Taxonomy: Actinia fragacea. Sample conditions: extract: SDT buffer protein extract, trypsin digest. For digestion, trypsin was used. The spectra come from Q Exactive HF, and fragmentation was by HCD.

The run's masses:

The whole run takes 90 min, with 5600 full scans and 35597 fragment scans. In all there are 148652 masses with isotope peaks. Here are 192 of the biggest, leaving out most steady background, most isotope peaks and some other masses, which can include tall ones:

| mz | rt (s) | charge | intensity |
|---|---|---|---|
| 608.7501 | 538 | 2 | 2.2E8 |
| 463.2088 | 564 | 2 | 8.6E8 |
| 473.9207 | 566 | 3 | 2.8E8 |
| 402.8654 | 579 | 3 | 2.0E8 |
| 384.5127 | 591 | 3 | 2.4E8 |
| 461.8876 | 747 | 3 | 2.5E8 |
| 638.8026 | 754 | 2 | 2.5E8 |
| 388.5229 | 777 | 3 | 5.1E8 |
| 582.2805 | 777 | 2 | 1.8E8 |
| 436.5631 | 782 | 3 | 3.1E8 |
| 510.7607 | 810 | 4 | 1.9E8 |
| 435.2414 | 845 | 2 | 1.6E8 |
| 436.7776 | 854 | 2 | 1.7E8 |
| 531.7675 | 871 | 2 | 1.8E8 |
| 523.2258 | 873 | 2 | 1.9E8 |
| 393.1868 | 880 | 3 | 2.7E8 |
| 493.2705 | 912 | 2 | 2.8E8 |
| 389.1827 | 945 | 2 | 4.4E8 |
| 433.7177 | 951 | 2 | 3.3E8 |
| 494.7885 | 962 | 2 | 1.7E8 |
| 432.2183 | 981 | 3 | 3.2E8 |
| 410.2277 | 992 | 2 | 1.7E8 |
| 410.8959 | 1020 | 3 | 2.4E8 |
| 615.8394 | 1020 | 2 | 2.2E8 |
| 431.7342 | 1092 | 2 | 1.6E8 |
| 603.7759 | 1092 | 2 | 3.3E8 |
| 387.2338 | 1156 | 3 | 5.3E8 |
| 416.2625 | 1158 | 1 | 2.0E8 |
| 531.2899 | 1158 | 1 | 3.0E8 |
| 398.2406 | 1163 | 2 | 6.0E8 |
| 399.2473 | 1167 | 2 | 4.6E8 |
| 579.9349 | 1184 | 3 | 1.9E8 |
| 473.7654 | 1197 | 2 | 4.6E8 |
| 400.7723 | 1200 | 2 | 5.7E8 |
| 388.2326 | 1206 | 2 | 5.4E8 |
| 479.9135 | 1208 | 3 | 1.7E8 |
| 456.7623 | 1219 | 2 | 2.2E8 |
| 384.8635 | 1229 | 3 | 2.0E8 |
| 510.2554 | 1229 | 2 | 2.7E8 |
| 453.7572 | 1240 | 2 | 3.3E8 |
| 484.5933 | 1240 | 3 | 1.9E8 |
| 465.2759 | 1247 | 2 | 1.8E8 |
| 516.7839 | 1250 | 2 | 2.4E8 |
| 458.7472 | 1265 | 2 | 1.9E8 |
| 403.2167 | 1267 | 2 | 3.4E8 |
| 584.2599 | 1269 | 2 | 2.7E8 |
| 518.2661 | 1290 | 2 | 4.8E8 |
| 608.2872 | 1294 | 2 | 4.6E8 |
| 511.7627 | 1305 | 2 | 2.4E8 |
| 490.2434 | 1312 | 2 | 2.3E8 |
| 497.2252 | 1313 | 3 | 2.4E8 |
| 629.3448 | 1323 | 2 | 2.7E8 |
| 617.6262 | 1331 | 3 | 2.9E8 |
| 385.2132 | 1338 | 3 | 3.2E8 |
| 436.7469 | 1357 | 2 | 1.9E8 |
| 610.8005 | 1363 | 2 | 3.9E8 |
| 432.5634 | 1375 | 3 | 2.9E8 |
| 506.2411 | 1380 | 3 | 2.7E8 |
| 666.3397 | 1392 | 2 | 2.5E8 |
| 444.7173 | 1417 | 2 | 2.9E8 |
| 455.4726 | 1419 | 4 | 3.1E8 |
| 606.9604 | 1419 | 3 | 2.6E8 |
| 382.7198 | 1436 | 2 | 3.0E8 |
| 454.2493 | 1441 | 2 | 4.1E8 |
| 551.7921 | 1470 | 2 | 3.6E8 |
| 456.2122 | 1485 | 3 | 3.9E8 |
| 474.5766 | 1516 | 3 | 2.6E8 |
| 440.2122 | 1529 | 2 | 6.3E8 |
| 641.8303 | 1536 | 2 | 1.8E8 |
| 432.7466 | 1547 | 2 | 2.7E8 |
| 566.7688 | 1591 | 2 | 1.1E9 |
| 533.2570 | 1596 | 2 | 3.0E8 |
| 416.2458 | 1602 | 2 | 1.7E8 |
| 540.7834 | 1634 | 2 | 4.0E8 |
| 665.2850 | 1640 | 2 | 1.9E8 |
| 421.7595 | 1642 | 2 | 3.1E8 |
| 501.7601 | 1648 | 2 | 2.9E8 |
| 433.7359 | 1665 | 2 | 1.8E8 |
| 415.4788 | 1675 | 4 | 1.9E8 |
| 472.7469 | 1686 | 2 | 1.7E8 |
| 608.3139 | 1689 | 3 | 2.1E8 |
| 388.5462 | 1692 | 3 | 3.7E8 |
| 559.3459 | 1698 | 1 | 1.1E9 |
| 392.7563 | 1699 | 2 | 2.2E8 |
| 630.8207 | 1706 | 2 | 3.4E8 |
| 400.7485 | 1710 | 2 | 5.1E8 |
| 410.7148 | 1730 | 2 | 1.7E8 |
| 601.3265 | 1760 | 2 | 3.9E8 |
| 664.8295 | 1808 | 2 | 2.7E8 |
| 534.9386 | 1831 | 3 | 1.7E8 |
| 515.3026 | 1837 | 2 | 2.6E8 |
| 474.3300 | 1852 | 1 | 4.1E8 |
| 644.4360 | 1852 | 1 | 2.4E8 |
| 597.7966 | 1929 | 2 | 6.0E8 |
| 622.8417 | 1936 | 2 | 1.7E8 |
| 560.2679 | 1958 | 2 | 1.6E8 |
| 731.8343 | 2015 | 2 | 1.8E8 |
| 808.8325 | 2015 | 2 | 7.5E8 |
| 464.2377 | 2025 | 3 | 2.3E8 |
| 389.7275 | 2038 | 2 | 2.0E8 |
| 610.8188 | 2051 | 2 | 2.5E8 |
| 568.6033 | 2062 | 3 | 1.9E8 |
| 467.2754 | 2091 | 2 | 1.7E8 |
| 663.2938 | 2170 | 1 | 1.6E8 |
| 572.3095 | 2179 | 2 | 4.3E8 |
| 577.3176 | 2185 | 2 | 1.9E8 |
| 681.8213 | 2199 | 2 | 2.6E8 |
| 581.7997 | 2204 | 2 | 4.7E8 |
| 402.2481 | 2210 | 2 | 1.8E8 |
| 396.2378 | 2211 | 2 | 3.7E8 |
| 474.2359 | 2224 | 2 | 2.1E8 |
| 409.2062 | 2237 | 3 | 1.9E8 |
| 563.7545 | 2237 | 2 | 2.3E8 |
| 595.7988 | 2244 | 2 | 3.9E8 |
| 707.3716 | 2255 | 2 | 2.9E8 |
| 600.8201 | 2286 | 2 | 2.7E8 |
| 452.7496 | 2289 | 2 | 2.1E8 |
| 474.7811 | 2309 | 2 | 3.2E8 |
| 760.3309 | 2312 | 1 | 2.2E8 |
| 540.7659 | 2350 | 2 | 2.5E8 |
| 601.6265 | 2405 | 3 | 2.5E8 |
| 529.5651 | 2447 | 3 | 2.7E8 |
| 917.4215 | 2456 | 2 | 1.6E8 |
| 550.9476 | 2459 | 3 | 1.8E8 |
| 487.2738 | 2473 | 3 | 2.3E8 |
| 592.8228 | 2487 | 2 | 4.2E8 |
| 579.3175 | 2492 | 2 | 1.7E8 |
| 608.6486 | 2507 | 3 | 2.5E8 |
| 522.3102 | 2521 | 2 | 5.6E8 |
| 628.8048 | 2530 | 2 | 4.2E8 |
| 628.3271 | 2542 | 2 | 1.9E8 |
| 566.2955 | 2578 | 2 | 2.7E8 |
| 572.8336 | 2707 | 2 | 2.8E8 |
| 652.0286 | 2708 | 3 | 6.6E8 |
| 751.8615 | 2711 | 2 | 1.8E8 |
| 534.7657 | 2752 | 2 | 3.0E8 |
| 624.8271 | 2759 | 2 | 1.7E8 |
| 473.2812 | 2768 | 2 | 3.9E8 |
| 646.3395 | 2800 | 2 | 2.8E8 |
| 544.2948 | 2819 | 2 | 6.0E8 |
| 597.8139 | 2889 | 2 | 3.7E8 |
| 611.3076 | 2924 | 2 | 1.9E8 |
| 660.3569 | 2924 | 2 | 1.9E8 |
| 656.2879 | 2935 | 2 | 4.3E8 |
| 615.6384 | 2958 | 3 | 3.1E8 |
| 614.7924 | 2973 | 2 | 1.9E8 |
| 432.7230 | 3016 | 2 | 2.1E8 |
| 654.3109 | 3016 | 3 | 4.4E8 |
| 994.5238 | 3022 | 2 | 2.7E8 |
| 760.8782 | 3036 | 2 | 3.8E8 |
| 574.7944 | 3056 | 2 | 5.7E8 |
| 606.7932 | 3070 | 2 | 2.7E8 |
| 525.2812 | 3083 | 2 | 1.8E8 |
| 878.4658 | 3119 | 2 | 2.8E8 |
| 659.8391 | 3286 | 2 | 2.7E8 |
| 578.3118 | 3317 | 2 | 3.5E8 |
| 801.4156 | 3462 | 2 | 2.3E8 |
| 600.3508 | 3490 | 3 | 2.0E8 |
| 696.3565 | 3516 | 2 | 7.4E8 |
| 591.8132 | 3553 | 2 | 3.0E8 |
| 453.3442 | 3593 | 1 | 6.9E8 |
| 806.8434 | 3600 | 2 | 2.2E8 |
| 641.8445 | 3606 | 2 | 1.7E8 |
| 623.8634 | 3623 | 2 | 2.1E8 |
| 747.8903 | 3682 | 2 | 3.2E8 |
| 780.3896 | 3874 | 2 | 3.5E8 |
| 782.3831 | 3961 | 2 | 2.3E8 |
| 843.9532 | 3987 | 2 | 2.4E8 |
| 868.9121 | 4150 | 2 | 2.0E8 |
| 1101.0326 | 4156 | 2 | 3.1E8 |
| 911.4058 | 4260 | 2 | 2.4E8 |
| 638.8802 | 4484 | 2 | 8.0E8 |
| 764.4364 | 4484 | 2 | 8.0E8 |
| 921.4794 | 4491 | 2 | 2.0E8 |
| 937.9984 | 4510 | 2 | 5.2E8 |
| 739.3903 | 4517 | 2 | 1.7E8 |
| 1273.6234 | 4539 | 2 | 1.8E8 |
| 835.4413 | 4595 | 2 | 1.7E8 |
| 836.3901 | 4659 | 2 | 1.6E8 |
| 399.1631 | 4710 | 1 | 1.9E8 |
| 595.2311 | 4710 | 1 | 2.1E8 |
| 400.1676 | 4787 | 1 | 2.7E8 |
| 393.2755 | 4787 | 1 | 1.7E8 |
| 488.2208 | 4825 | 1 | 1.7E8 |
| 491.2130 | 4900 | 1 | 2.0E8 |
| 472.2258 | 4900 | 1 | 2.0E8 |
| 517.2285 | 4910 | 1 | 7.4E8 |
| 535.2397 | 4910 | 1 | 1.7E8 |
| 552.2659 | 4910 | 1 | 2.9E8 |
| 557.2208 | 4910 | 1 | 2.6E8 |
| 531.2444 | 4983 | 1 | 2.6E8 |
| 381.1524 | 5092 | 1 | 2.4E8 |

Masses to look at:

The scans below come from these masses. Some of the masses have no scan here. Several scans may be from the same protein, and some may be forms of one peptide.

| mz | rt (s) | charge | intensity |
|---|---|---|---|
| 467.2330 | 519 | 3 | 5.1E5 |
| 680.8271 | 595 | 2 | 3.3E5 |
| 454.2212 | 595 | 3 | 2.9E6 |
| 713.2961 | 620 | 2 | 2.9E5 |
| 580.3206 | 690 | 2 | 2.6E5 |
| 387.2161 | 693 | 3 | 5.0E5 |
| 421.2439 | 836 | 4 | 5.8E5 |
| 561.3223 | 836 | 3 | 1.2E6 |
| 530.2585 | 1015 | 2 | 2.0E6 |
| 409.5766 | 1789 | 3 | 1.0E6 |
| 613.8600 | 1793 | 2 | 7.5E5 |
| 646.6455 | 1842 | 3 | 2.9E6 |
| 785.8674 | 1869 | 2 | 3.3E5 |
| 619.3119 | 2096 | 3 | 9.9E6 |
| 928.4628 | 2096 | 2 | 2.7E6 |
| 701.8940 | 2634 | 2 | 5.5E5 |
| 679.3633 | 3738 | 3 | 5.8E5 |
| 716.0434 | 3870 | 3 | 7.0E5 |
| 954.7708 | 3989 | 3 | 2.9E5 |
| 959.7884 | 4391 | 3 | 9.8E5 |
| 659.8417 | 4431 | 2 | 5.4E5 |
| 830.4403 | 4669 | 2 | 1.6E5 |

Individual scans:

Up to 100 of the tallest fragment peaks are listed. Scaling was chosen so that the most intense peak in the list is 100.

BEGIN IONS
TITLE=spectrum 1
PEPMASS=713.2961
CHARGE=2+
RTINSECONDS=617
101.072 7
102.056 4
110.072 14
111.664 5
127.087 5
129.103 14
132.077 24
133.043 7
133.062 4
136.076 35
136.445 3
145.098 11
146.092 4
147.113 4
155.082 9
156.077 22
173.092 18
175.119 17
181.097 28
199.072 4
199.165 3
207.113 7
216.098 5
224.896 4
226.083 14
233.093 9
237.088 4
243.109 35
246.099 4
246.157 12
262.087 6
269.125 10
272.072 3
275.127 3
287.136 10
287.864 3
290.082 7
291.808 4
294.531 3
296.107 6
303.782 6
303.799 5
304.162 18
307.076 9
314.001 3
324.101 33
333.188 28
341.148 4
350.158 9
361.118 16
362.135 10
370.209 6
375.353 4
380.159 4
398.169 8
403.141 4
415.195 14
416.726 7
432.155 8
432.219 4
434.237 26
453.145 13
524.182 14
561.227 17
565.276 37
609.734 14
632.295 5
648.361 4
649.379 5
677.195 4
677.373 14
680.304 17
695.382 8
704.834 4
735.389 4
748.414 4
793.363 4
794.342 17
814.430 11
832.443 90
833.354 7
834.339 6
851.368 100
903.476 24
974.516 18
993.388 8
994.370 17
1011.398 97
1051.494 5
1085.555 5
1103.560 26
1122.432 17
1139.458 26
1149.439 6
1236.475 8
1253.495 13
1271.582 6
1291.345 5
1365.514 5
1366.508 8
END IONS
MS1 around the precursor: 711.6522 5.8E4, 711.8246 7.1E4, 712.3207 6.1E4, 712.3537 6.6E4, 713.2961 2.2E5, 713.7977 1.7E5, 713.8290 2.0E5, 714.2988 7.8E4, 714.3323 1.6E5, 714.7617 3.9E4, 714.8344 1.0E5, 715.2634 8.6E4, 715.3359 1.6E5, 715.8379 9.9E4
Peptide call: ATNQC(+57.02)GNDMTSAR, probability 0.99
Matched peaks:
y8	851.368
y9	1011.398
y5	565.276
internal NQ	243.109
y3	333.188
y4	434.237
y10	1139.458
b2	173.092
y10-H2O 2+	561.227
y9-NH3	994.370
y7	794.342
y6	680.304
y1	175.119
y10-NH3	1122.432
internal NDM	361.118
b4	415.195
y11	1253.495
y2	246.157
a2	145.098
b3-H2O	269.125
b3	287.136
b2-H2O	155.082
b4-NH3	398.169
y9-H2O	993.388
y11-NH3	1236.475
imm(C(cam))	133.043
imm(Q)	101.072
y8-H2O	833.354
y8-NH3	834.339
internal TN	216.098
internal NQC(+57.02)	403.141

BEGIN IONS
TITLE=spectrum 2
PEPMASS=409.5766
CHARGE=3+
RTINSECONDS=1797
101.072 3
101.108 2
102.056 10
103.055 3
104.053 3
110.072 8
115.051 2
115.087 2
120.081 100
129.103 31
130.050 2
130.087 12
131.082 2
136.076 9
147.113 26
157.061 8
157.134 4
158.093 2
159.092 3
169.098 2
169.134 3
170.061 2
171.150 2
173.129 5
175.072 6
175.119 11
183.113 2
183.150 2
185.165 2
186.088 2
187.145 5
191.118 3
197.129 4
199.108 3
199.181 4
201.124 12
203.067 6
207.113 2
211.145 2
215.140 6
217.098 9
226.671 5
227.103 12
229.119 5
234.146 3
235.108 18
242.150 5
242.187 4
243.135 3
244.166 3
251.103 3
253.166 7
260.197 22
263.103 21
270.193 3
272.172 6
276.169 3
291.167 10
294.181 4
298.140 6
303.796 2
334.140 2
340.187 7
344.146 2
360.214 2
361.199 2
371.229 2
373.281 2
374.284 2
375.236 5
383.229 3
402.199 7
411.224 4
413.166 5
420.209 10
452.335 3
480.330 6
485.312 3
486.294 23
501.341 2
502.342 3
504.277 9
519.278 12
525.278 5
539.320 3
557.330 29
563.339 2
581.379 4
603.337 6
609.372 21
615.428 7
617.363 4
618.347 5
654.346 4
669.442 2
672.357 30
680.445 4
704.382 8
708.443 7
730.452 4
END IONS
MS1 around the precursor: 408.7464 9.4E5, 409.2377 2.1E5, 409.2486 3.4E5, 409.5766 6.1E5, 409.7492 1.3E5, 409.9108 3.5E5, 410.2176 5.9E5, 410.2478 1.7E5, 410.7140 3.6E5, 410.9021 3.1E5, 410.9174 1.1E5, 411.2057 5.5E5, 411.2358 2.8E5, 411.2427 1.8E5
Peptide call: LRPLEVVEGSK, probability 0.99
Matched peaks:
y1-H2O	129.103
y1	147.113
b5	609.372
y5	519.278
y1-NH3	130.087
b3-H2O 2+	175.119
y4	420.209
y3	291.167
imm(E)	102.056
y4-H2O	402.199
b6	708.443
b2-NH3	253.166
b4	480.330
y6	618.347
a6	680.445
a5	581.379
y2	234.146
a4	452.335
b2	270.193
imm(K)	101.108

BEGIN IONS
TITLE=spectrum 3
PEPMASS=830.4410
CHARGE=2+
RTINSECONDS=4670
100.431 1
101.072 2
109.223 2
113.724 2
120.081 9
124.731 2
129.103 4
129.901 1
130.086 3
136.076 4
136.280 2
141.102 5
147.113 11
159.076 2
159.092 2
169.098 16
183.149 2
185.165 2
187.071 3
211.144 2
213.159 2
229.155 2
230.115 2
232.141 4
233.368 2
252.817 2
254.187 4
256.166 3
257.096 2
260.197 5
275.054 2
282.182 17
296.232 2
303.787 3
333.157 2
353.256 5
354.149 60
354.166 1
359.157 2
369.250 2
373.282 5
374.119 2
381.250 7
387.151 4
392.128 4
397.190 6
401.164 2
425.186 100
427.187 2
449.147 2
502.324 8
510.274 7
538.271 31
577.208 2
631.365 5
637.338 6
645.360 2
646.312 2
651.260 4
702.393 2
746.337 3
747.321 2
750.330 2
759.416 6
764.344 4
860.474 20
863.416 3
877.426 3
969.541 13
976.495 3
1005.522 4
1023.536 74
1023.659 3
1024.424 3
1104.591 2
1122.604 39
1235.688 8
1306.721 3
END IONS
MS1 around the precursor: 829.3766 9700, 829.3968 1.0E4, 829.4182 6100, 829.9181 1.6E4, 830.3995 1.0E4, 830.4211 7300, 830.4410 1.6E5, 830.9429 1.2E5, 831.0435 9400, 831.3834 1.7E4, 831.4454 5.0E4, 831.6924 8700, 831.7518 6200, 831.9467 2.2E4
Peptide call: C(+39.99)LPALVYTQEELLK, probability 0.75 / another sequence or form, probability 0.25
Matched peaks:
b4	425.186
y8	1023.536
b3	354.149
y9	1122.604
b5	538.271
y7	860.474
internal LPA	282.182
internal PA	169.098
y1	147.113
y4	502.324
y10	1235.688
internal PALV	381.250
a5	510.274
b6	637.338
a4	397.190
y3	373.282
y5	631.365
y2	260.197
internal PA-CO	141.102
y8-H2O	1005.522
imm(Y)	136.076
y1-H2O	129.103
internal QEE	387.151
y1-NH3	130.086
y11	1306.721
y12 2+	702.393
internal LV-CO	185.165
imm(Q)	101.072
internal TQ	230.115
internal LV	213.159
y11-NH3 2+	645.360
internal LP	211.144
b2	257.096
y9-H2O	1104.591
internal LP-CO	183.149
internal TQE	359.157

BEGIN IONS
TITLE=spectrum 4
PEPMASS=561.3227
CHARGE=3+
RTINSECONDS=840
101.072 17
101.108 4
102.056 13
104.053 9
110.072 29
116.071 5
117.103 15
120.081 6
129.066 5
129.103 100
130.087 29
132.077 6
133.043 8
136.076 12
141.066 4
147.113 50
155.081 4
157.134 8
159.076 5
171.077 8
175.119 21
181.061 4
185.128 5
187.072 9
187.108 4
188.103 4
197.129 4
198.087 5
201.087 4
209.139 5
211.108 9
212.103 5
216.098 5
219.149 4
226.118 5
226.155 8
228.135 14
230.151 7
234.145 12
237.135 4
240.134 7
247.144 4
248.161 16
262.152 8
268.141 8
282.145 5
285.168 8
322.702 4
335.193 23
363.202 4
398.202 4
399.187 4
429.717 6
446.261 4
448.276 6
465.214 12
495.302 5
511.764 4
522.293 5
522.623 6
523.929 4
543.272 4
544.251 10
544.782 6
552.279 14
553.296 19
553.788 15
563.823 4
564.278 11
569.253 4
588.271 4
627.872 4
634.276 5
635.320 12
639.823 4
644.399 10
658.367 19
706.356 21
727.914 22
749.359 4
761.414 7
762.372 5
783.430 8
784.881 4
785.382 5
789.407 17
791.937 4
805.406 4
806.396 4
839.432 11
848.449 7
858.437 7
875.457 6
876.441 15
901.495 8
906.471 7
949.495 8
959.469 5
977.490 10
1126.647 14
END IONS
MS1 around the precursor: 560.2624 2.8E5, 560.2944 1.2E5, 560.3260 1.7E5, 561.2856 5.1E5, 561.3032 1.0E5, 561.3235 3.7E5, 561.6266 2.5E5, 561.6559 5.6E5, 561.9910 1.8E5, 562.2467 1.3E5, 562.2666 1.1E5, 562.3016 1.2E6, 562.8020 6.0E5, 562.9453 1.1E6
Peptide call: VQAEKPKGEAPVITSK, probability 0.99
Matched peaks:
y1-H2O	129.103
y1	147.113
y1-NH3	130.087
y3	335.193
y14 2+	727.914
imm(Q)	101.072
y11	1126.647
b2	228.135
imm(E)	102.056
y2	234.145
y6	644.399
b2-NH3	211.108
y15-NH3 2+	783.430
y9	901.495
y4	448.276
b3-NH3	282.145
y6 2+	322.702
y11 2+	563.823
y12 2+	627.872
y15 2+	791.937
imm(K)	101.108

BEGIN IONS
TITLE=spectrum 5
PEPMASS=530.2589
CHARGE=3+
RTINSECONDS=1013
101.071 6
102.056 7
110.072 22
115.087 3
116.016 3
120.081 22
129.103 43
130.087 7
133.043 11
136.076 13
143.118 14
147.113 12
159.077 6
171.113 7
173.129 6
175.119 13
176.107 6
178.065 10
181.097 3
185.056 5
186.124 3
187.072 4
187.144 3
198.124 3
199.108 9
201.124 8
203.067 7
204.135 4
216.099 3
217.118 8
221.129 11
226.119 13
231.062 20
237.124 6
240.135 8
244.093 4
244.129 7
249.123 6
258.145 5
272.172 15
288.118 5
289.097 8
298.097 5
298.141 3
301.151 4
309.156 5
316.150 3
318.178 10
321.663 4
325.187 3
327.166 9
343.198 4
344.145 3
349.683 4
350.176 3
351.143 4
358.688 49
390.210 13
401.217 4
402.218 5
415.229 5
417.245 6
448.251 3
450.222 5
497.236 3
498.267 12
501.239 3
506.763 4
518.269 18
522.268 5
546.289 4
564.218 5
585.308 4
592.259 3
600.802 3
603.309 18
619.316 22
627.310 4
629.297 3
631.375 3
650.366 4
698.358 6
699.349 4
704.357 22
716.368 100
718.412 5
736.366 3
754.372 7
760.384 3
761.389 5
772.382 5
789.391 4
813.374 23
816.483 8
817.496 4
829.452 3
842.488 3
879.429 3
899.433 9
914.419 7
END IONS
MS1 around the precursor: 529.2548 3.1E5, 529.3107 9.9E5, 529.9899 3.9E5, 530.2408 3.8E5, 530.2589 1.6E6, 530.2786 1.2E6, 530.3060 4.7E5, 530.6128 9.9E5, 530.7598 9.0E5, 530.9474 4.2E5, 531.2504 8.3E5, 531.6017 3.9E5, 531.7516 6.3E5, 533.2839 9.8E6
Peptide call: C(+57.02)QVTSLGGEAHTTAR picked at isotope +1, probability 0.55 / another sequence or form, probability 0.45
Matched peaks:
imm(H)	110.072
y1	175.119
a1	133.043
y9	899.433
b2	289.097
imm(E)	102.056
imm(Q)	101.071
y9 2+	450.222
y10 2+	506.763
y5	585.308
y12 2+	600.802
y4	448.251

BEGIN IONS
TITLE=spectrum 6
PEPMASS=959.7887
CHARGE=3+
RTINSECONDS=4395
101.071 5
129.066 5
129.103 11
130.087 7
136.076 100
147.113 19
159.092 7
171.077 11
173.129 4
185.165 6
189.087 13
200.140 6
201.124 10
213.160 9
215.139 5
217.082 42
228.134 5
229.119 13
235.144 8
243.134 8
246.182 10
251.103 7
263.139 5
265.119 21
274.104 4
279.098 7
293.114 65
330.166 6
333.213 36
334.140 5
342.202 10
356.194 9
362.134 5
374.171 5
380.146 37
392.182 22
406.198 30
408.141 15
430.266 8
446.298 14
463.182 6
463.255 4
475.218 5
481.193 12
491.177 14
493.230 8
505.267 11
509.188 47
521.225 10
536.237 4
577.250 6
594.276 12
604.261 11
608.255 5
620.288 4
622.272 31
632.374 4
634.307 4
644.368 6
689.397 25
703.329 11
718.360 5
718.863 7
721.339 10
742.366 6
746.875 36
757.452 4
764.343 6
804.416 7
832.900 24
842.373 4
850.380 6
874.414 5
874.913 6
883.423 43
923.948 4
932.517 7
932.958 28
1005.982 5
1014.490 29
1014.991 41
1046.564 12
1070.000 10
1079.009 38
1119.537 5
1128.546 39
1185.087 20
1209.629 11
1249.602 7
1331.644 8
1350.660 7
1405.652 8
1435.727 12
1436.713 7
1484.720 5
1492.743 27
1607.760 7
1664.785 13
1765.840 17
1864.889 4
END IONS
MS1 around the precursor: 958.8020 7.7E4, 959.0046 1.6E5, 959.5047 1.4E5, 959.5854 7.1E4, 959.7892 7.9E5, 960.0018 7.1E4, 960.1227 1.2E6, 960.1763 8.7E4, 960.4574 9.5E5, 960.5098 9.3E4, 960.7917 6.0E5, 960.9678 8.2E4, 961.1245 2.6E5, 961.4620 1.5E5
Peptide call: unassigned

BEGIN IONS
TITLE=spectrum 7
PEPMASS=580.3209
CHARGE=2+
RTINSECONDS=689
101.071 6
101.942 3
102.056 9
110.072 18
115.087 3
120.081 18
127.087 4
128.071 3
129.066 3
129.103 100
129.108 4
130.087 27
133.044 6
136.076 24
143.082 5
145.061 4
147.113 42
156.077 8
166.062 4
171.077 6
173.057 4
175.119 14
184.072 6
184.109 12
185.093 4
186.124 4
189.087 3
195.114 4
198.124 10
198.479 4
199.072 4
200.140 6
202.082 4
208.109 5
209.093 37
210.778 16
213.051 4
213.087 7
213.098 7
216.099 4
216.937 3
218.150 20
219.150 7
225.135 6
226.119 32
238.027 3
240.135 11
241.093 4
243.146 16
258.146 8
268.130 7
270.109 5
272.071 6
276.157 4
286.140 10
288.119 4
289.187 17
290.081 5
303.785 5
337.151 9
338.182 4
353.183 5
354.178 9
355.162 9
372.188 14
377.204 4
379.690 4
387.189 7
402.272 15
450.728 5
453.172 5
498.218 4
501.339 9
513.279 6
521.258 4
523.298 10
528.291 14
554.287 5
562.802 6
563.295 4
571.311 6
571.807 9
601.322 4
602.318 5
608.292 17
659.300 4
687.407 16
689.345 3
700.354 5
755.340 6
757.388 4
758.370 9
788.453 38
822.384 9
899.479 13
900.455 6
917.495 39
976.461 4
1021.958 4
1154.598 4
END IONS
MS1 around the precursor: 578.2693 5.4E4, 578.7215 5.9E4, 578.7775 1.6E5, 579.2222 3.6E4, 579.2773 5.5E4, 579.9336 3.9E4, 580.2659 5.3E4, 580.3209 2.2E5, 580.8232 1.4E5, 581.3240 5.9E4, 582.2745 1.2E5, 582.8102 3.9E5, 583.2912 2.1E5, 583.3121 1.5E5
Peptide call: NKETGEVLAAK, probability 0.99
Matched peaks:
y1-H2O	129.103
y1	147.113
y9	917.495
y8	788.453
b2-NH3	226.119
y1-NH3	130.087
y2	218.150
y3	289.187
b2	243.146
y7	687.407
y4	402.272
b3	372.188
y9-H2O	899.479
internal GEV	286.140
y10 2+	523.298
b3-NH3	355.162
b7	758.370
b3-H2O	354.178
p-NH3 2+	571.807
imm(E)	102.056
y5	501.339
internal GEV-H2O	268.130
internal TGEV	387.189
b2-H2O	225.135
y2-H2O	200.140
p-H2O 2+	571.311
internal ETG-H2O	270.109
b6	659.300
internal ETG	288.119
b7 2+	379.690

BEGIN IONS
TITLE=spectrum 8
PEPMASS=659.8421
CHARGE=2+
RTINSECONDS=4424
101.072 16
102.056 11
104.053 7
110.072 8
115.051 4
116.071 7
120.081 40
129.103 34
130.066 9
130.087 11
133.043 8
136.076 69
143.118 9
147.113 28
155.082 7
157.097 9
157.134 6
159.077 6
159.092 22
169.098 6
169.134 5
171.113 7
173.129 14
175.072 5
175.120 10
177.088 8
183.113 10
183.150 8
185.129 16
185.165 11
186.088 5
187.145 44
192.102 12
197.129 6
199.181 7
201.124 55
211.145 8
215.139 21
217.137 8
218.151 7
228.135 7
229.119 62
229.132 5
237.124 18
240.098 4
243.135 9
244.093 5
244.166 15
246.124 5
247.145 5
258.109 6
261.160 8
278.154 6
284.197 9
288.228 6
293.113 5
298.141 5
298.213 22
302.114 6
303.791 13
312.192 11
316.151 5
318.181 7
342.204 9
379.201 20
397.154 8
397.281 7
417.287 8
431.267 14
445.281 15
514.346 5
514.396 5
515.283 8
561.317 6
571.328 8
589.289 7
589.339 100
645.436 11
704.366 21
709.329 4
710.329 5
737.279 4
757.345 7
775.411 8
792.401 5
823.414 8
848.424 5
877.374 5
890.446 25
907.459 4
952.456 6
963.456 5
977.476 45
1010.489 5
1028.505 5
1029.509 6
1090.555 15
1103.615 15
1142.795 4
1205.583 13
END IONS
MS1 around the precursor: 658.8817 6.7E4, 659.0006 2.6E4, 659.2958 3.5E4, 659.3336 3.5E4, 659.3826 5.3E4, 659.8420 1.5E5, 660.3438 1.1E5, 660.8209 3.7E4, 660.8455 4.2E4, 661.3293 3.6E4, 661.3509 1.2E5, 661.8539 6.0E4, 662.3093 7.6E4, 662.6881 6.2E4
Peptide call: IDLSWDPLTMK, probability 0.99
Matched peaks:
y5	589.339
b2	229.119
a2	201.124
y8	977.476
y1-H2O	129.103
y1	147.113
y7	890.446
imm(W)	159.092
y6	704.366
y3	379.201
y9	1090.555
y10	1205.583
y1-NH3	130.087
internal PLT	312.192
b3	342.204
y5-H2O	571.328
imm(M)	104.053
y2	278.154
internal DLS	316.151
internal DLS-H2O	298.141

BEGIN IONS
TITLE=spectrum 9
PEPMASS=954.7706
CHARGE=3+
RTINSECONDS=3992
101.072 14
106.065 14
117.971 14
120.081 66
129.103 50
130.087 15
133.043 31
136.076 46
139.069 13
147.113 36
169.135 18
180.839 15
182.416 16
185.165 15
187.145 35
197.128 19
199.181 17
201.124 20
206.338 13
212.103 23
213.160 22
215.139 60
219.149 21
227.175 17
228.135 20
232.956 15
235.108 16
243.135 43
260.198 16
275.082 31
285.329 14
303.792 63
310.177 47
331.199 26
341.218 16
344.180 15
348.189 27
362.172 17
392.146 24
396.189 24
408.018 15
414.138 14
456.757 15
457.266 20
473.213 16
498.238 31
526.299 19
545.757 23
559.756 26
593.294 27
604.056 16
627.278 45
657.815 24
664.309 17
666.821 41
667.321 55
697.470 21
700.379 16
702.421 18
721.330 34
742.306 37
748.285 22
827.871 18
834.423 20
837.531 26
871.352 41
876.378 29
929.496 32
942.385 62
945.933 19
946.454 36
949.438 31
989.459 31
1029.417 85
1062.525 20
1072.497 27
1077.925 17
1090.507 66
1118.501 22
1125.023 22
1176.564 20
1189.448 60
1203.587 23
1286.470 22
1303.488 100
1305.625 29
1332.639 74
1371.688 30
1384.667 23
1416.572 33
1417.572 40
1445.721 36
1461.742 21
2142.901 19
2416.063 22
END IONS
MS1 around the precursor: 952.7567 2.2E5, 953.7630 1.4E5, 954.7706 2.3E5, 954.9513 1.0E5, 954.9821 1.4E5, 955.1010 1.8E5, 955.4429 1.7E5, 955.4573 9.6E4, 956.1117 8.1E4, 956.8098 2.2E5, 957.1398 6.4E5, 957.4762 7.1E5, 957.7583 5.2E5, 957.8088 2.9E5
Peptide call: ITC(+57.02)EEDKLTLEILNC(+57.02)SAEDEGMYK picked at isotope +1, probability 0.99
Matched peaks:
y11	1303.488
y9	1029.417
b11	1332.639
b9	1090.507
y8	942.385
y10	1189.448
b2	215.139
b11 2+ M+1	667.321
y1-H2O	129.103
y2	310.177
imm(Y)	136.076
y5	627.278
internal LE	243.135
y7	871.352
b11 2+	666.821
y12 M+1	1417.572
y6	742.306
y1	147.113
b12	1445.721
a2	187.145
y12	1416.572
imm(C(cam))	133.043
y4	498.238
internal NC(+57.02)	275.082
b8	989.459
b7	876.378
b9-H2O	1072.497
b10-H2O 2+	593.294
b11-H2O 2+	657.815
b10	1203.587
b9 2+	545.757
y11-NH3	1286.470
b6	748.285
internal LTLE	457.266
internal LN	228.135
b2-H2O	197.128
internal IL-CO	199.181
internal IL	227.175
internal ILN	341.218
internal TLE	344.180
y1-NH3	130.087

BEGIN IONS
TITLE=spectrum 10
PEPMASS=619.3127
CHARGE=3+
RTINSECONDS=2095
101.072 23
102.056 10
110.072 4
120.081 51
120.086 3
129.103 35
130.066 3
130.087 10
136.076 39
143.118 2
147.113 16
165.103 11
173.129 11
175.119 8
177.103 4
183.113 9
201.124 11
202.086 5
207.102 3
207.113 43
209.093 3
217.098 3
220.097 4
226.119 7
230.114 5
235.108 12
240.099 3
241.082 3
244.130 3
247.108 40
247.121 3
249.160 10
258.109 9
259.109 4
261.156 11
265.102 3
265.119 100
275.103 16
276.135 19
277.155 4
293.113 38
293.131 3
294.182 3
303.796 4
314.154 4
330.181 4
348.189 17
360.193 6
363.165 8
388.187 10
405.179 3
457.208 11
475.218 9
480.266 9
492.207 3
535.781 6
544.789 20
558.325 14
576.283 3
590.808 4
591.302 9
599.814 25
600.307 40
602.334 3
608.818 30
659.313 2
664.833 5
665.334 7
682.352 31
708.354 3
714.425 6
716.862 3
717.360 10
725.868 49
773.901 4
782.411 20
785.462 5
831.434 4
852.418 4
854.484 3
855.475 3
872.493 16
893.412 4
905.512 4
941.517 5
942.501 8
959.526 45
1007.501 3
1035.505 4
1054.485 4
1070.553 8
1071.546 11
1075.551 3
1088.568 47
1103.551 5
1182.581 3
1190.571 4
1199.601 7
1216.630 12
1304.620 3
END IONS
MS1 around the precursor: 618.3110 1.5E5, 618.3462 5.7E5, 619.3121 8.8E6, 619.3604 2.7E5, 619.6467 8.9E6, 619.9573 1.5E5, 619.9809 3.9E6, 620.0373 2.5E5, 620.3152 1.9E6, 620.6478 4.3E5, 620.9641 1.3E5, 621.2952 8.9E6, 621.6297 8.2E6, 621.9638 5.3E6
Peptide call: EYLSFQESSARPISNK, probability 0.99
Matched peaks:
a2	265.119
imm(F)	120.081
y13 2+	725.868
y10	1088.568
y9	959.526
internal SF-CO	207.113
y11-NH3 2+	600.307
imm(Y)	136.076
b2	293.113
y1-H2O	129.103
y12 2+	682.352
y11 2+	608.818
y11-H2O 2+	599.814
imm(Q)	101.072
y10 2+	544.789
y14 2+	782.411
internal FQ	276.135
y3	348.189
y1	147.113
b2-H2O	275.103
y8	872.493
y5	558.325
internal SF	235.108
y11	1216.630
internal LS-CO	173.129
internal LS	201.124
y2	261.156
y10-NH3	1071.546
y13-NH3 2+	717.360
a1	102.056
b3-H2O	388.187
internal YL-CO	249.160
y1-NH3	130.087
internal LS-H2O	183.113
y9 2+	480.266
internal QE	258.109
b4-H2O	475.218
y9-NH3	942.501
internal SFQ	363.165
y10-H2O	1070.553
y11-NH3	1199.601
y6	714.425
y10-H2O 2+	535.781
y7	785.462
internal QE-CO	230.114
y9-H2O	941.517
internal YL	277.155
y3-H2O	330.181
y14-NH3 2+	773.901
internal SFQE	492.207
y13-H2O 2+	716.862
internal SF-H2O	217.098
internal QE-H2O	240.099
y8-NH3	855.475
y8-H2O	854.484
internal FQE	405.179
y2-NH3	244.130

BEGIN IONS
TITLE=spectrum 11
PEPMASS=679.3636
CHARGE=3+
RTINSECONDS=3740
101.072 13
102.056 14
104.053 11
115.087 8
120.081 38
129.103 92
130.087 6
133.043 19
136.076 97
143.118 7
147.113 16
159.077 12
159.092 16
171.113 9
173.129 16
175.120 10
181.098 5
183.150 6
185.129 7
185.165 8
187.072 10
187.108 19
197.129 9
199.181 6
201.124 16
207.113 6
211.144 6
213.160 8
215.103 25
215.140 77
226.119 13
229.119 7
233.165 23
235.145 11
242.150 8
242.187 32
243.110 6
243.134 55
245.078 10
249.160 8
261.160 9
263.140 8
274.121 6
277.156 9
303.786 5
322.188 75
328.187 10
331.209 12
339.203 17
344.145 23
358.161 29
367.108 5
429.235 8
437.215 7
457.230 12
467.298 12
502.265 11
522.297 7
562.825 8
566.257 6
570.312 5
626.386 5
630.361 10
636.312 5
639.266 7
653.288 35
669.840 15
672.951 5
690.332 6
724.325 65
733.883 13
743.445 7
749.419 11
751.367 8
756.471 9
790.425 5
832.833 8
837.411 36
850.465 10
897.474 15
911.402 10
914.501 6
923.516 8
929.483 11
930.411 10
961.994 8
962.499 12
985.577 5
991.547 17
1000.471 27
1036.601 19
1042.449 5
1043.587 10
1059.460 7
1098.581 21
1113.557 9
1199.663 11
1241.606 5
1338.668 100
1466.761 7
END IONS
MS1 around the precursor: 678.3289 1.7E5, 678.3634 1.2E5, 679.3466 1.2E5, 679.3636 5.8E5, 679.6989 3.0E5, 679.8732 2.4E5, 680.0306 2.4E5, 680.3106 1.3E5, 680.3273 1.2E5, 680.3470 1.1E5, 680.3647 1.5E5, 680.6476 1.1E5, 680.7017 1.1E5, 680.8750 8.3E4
Peptide call: IEDVLKPQLYIASEDFR, probability 0.99
Matched peaks:
y11	1338.668
imm(Y)	136.076
a2	215.140
y2	322.188
y6	724.325
b2	243.134
imm(F)	120.081
y7	837.411
y5	653.288
internal LK	242.187
b3	358.161
y8	1000.471
internal DV	215.103
internal EDV	344.145
internal DV-CO	187.108
b9	1036.601
internal PQL	339.203
y11 2+	669.840
y15 2+	897.474
imm(E)	102.056
internal PQ	226.119
y12 2+	733.883
imm(Q)	101.072
internal AS	159.077
y16 2+ M+1	962.499
b4	457.230
internal LKPQ	467.298
internal PQLY	502.265
b10	1199.663
y1	175.120
internal DVL	328.187
internal ED	245.078
internal LY	277.156
y9	1113.557
internal VL	213.160
internal QL	242.150
a4	429.235
b8	923.516
internal LY-CO	249.160
internal VL-CO	185.165
y16 2+	961.994
internal IA	185.129
y3	437.215
y12	1466.761
y4	566.257
y10	1241.606
y13 2+	790.425
b5	570.312

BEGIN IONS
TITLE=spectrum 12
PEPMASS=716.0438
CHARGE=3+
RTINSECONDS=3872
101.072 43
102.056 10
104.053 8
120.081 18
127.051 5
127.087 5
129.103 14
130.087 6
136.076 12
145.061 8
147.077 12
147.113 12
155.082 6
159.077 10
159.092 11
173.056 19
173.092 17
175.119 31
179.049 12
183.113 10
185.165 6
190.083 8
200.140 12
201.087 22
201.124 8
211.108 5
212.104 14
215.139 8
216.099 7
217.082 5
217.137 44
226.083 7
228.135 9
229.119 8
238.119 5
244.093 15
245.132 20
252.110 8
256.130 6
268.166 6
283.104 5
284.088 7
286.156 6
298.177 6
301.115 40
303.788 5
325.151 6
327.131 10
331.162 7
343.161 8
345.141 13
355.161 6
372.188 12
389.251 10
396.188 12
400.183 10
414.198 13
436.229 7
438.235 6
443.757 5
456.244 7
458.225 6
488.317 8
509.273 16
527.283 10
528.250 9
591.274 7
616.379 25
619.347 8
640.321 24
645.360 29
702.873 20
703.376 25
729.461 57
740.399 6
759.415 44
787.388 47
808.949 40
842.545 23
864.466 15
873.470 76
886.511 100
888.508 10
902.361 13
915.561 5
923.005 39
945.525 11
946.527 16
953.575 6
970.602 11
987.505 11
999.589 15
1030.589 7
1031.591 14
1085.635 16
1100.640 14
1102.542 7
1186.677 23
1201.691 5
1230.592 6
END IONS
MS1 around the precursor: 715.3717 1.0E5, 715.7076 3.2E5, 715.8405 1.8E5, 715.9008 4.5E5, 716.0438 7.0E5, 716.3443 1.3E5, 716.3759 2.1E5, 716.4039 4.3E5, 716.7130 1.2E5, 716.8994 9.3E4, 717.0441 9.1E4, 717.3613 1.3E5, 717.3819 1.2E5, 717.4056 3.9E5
Peptide call: GDQVEVLDTSRPQFWLVR picked at isotope +1, probability 0.99
Matched peaks:
y14 2+	873.470
y12 2+	759.415
imm(Q)	101.072
y13 2+	808.949
b3	301.115
y15 2+	923.005
y1	175.119
y10 2+	645.360
y11 2+ M+1	703.376
b12-H2O 2+	640.321
y11 2+	702.873
b2	173.056
imm(F)	120.081
y7 M+1	946.527
y14-H2O 2+	864.466
a4	372.188
imm(W)	159.092
y7	945.525
imm(E)	102.056
b4	400.183
internal DQV	343.161
a2	145.061
internal QVEV	456.244
b3-NH3	284.088
b3-H2O	283.104

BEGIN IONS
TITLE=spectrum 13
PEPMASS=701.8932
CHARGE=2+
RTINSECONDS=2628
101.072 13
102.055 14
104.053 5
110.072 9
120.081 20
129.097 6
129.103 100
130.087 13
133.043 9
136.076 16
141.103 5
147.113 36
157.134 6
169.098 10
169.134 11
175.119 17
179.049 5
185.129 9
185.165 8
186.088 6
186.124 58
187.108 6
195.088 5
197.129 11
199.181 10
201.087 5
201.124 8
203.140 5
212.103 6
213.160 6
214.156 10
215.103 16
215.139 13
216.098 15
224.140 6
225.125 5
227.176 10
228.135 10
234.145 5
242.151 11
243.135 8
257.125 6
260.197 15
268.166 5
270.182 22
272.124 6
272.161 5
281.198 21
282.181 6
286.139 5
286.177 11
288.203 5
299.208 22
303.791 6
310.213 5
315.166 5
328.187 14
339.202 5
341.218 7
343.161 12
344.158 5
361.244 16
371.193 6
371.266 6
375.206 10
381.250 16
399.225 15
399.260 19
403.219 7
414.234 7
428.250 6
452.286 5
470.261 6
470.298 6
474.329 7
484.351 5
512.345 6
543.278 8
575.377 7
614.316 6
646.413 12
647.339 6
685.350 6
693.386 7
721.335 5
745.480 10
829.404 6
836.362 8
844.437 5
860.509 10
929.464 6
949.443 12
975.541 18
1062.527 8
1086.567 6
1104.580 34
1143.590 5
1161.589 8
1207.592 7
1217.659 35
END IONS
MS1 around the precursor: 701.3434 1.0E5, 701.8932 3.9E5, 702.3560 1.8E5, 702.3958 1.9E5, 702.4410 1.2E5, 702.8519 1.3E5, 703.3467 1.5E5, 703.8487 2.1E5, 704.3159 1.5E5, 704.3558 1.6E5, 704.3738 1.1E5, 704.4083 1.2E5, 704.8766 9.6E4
Peptide call: GKLEDDVATLTLK, probability 0.99
Matched peaks:
y1-H2O	129.103
b2	186.124
y1	147.113
y11	1217.659
y10	1104.580
b3	299.208
b3-H2O	281.198
y9	975.541
y3	361.244
y2	260.197
imm(E)	102.055
y1-NH3	130.087
y6	646.413
internal ATL	286.177
b2-NH3	169.098
y8	860.509
y7	745.480
b5	543.278
y5	575.377
y4	474.329
p-NH3 2+	693.386
y10-H2O	1086.567
b4	428.250
b9	929.464
b3-NH3	282.181
internal DVA	286.139
internal VAT	272.161
b11	1143.590
internal ATL-H2O	268.166

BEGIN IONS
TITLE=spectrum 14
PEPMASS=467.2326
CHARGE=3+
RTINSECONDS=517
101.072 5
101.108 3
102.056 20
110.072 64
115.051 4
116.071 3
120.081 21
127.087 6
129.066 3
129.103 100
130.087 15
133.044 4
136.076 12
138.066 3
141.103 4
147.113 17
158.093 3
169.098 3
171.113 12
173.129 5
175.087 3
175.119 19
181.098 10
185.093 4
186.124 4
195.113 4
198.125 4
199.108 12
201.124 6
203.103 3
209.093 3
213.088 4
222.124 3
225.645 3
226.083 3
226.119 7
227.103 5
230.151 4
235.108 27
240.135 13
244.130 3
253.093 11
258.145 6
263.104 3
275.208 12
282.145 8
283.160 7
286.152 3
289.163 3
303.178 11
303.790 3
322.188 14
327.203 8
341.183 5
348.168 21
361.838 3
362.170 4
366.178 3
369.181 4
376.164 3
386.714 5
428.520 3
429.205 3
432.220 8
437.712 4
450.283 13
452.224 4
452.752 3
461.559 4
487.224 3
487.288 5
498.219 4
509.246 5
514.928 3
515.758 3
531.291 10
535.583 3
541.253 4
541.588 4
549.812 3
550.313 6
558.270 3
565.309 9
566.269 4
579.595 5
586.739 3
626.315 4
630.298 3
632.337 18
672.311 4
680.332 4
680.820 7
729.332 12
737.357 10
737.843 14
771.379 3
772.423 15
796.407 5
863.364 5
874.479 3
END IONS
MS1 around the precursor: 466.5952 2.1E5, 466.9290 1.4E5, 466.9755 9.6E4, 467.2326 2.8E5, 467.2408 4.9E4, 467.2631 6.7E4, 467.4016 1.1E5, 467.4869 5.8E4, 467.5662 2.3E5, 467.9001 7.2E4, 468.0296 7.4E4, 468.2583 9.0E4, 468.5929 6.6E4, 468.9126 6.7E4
Peptide call: HDLC(+57.02)GK(+57.02)TVEQR, probability 0.75 / another sequence or form, probability 0.25
Matched peaks:
imm(H)	110.072
b3-H2O	348.168
imm(E)	102.056
y1	175.119
y5	632.337
y2	303.178
b2	253.093
y4	531.291
y3	432.220
imm(Q)	101.072
y8-NH3 2+	509.246
p-NH3 3+	461.559
imm(C(cam))	133.044
b3	366.178
y2-NH3	286.152
y1-NH3	158.093
b6-NH3 2+	376.164
y7	874.479

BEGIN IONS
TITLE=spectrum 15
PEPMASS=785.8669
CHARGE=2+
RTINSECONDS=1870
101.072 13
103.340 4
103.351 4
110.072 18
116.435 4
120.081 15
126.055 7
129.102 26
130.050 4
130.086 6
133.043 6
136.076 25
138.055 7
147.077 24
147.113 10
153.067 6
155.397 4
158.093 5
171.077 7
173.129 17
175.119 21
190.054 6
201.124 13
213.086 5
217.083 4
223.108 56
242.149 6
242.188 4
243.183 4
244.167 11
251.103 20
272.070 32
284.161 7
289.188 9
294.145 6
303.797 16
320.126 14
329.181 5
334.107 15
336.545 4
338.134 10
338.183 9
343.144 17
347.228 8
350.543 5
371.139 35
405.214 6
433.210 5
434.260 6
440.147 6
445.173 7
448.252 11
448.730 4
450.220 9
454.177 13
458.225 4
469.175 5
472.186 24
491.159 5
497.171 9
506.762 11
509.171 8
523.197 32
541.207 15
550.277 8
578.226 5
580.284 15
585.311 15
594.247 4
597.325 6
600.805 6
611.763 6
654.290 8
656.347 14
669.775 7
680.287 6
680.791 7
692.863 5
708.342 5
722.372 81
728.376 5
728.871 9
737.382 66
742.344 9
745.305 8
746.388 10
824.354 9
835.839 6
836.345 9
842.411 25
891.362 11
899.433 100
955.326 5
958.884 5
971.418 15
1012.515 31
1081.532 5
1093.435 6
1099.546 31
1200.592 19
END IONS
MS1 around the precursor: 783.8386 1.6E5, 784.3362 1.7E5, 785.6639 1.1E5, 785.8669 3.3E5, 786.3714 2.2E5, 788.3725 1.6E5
Peptide call: C(+57.02)Q(-17.03)VTSLGGEAHTTAR, probability 0.75 / another sequence or form, probability 0.25
Matched peaks:
y9	899.433
b3	371.139
b2	272.070
y11	1099.546
y10	1012.515
y8	842.411
b4	472.186
y1	175.119
y12	1200.592
imm(H)	110.072
a3	343.144
b5-H2O	541.207
y5	585.311
y6	656.347
b4-H2O	454.177
y4	448.252
y10 2+	506.762
y9 2+	450.220
y11 2+	550.277
b6-H2O	654.290
a1	133.043
y12 2+	600.805
y11-H2O	1081.532
y1-NH3	158.093

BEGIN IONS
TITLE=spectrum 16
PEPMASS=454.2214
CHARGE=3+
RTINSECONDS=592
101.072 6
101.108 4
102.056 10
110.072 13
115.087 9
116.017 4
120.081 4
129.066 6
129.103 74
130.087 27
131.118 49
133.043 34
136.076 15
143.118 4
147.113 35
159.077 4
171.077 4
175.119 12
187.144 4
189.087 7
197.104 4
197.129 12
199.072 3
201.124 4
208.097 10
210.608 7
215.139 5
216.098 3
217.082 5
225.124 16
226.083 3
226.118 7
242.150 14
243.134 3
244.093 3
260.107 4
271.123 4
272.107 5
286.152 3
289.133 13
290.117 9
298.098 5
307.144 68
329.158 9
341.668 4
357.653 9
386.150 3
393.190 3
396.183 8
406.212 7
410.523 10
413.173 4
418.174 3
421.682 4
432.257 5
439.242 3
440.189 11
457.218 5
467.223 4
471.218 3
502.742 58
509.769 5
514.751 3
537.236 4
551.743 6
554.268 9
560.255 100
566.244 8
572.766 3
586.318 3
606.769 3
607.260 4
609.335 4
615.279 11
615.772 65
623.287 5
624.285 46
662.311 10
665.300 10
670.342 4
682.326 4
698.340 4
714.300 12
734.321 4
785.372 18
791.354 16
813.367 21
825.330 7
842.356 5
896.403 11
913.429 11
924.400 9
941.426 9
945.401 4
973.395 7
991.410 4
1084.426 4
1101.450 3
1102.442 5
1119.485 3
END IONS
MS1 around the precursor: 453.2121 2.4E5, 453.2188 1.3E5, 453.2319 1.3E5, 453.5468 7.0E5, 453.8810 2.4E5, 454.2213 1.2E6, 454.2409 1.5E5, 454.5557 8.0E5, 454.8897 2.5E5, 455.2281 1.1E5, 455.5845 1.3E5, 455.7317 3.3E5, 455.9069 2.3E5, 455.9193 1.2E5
Peptide call: LQDGRPQC(+57.02)VC(+57.02)K, probability 0.99
Matched peaks:
y9 2+	560.255
y1-H2O	129.103
y2	307.144
y10-NH3 2+	615.772
y8 2+	502.742
y10 2+	624.285
y1	147.113
imm(C(cam))	133.043
y1-NH3	130.087
b2-NH3	225.124
y6	791.354
b2	242.150
y2-H2O	289.133
y10-H2O 2+	615.279
y2-NH3	290.117
internal DGR	329.158
y6 2+	396.183
y4	566.244
y3	406.212
internal PQ	226.118
y9-NH3 2+	551.743
imm(Q)	101.072
internal QDGR	457.218
imm(K)	101.108
internal C(+57.02)V	260.107
internal QD	244.093
internal GRPQ	439.242
internal QD-CO	216.098
internal PQC(+57.02)	386.150

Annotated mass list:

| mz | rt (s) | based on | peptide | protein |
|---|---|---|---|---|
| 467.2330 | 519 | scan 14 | HDLC(+57.02)GK(+57.02)TVEQR (uncertain) | glutathione transferase (A0A6P8IZ88), if the peptide is right |
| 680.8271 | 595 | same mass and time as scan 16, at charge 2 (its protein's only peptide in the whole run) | LQDGRPQC(+57.02)VC(+57.02)K | Uncharacterized protein LOC116306668 (A0A6P8IYL8) (rests on one peptide) |
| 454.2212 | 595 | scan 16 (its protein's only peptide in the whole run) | LQDGRPQC(+57.02)VC(+57.02)K | Uncharacterized protein LOC116306668 (A0A6P8IYL8) (rests on one peptide) |
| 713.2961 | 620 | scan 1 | ATNQC(+57.02)GNDMTSAR | Titin-like isoform X2 (A0A6P8H2N7) |
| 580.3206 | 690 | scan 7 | NKETGEVLAAK | Titin-like isoform X2 (A0A6P8H2N7) |
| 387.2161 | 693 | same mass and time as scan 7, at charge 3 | NKETGEVLAAK | Titin-like isoform X2 (A0A6P8H2N7) |
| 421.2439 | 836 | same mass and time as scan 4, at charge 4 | VQAEKPKGEAPVITSK | Titin-like isoform X2 (A0A6P8H2N7) |
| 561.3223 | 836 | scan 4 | VQAEKPKGEAPVITSK | Titin-like isoform X2 (A0A6P8H2N7) |
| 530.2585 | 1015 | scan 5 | C(+57.02)QVTSLGGEAHTTAR picked at isotope +1 (uncertain) | Titin-like isoform X2 (A0A6P8H2N7), if the peptide is right |
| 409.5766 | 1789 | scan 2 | LRPLEVVEGSK | Titin-like isoform X2 (A0A6P8H2N7) |
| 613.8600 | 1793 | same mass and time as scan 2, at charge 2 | LRPLEVVEGSK | Titin-like isoform X2 (A0A6P8H2N7) |
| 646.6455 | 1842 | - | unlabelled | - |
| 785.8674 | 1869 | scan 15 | C(+57.02)Q(-17.03)VTSLGGEAHTTAR (uncertain) | Titin-like isoform X2 (A0A6P8H2N7), if the peptide is right |
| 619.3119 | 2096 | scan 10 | EYLSFQESSARPISNK | glutathione transferase (A0A6P8IZ88) |
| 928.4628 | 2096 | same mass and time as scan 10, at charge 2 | EYLSFQESSARPISNK | glutathione transferase (A0A6P8IZ88) |
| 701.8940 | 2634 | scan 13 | GKLEDDVATLTLK | Titin-like isoform X2 (A0A6P8H2N7) |
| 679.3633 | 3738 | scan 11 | IEDVLKPQLYIASEDFR | Titin-like isoform X2 (A0A6P8H2N7) |
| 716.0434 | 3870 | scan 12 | GDQVEVLDTSRPQFWLVR picked at isotope +1 | Titin-like isoform X2 (A0A6P8H2N7) |
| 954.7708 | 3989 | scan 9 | ITC(+57.02)EEDKLTLEILNC(+57.02)SAEDEGMYK picked at isotope +1 | Titin-like isoform X2 (A0A6P8H2N7) |
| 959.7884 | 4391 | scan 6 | unlabelled | - |
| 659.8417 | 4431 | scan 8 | IDLSWDPLTMK | Poly(U)-binding-splicing factor PUF60-like isoform X1 (A0A6P8JGD9) |
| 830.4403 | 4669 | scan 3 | C(+39.99)LPALVYTQEELLK (uncertain) | Poly(U)-binding-splicing factor PUF60-like isoform X1 (A0A6P8JGD9), if the peptide is right |

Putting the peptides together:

- Scans 1, 2, 4, 7, 9, 11, 12 and 13: 8 peptides of Titin-like isoform X2 (LOC116288075, A0A6P8H2N7, Actinia tenebrosa). These scans cover residues 8139-8154, 8407-8419, 8460-8470, 12184-12207, 12210-12222, 13041-13057, 13069-13086 and 13826-13836 of its 15177 residues. Scans 5 and 15 may belong here too.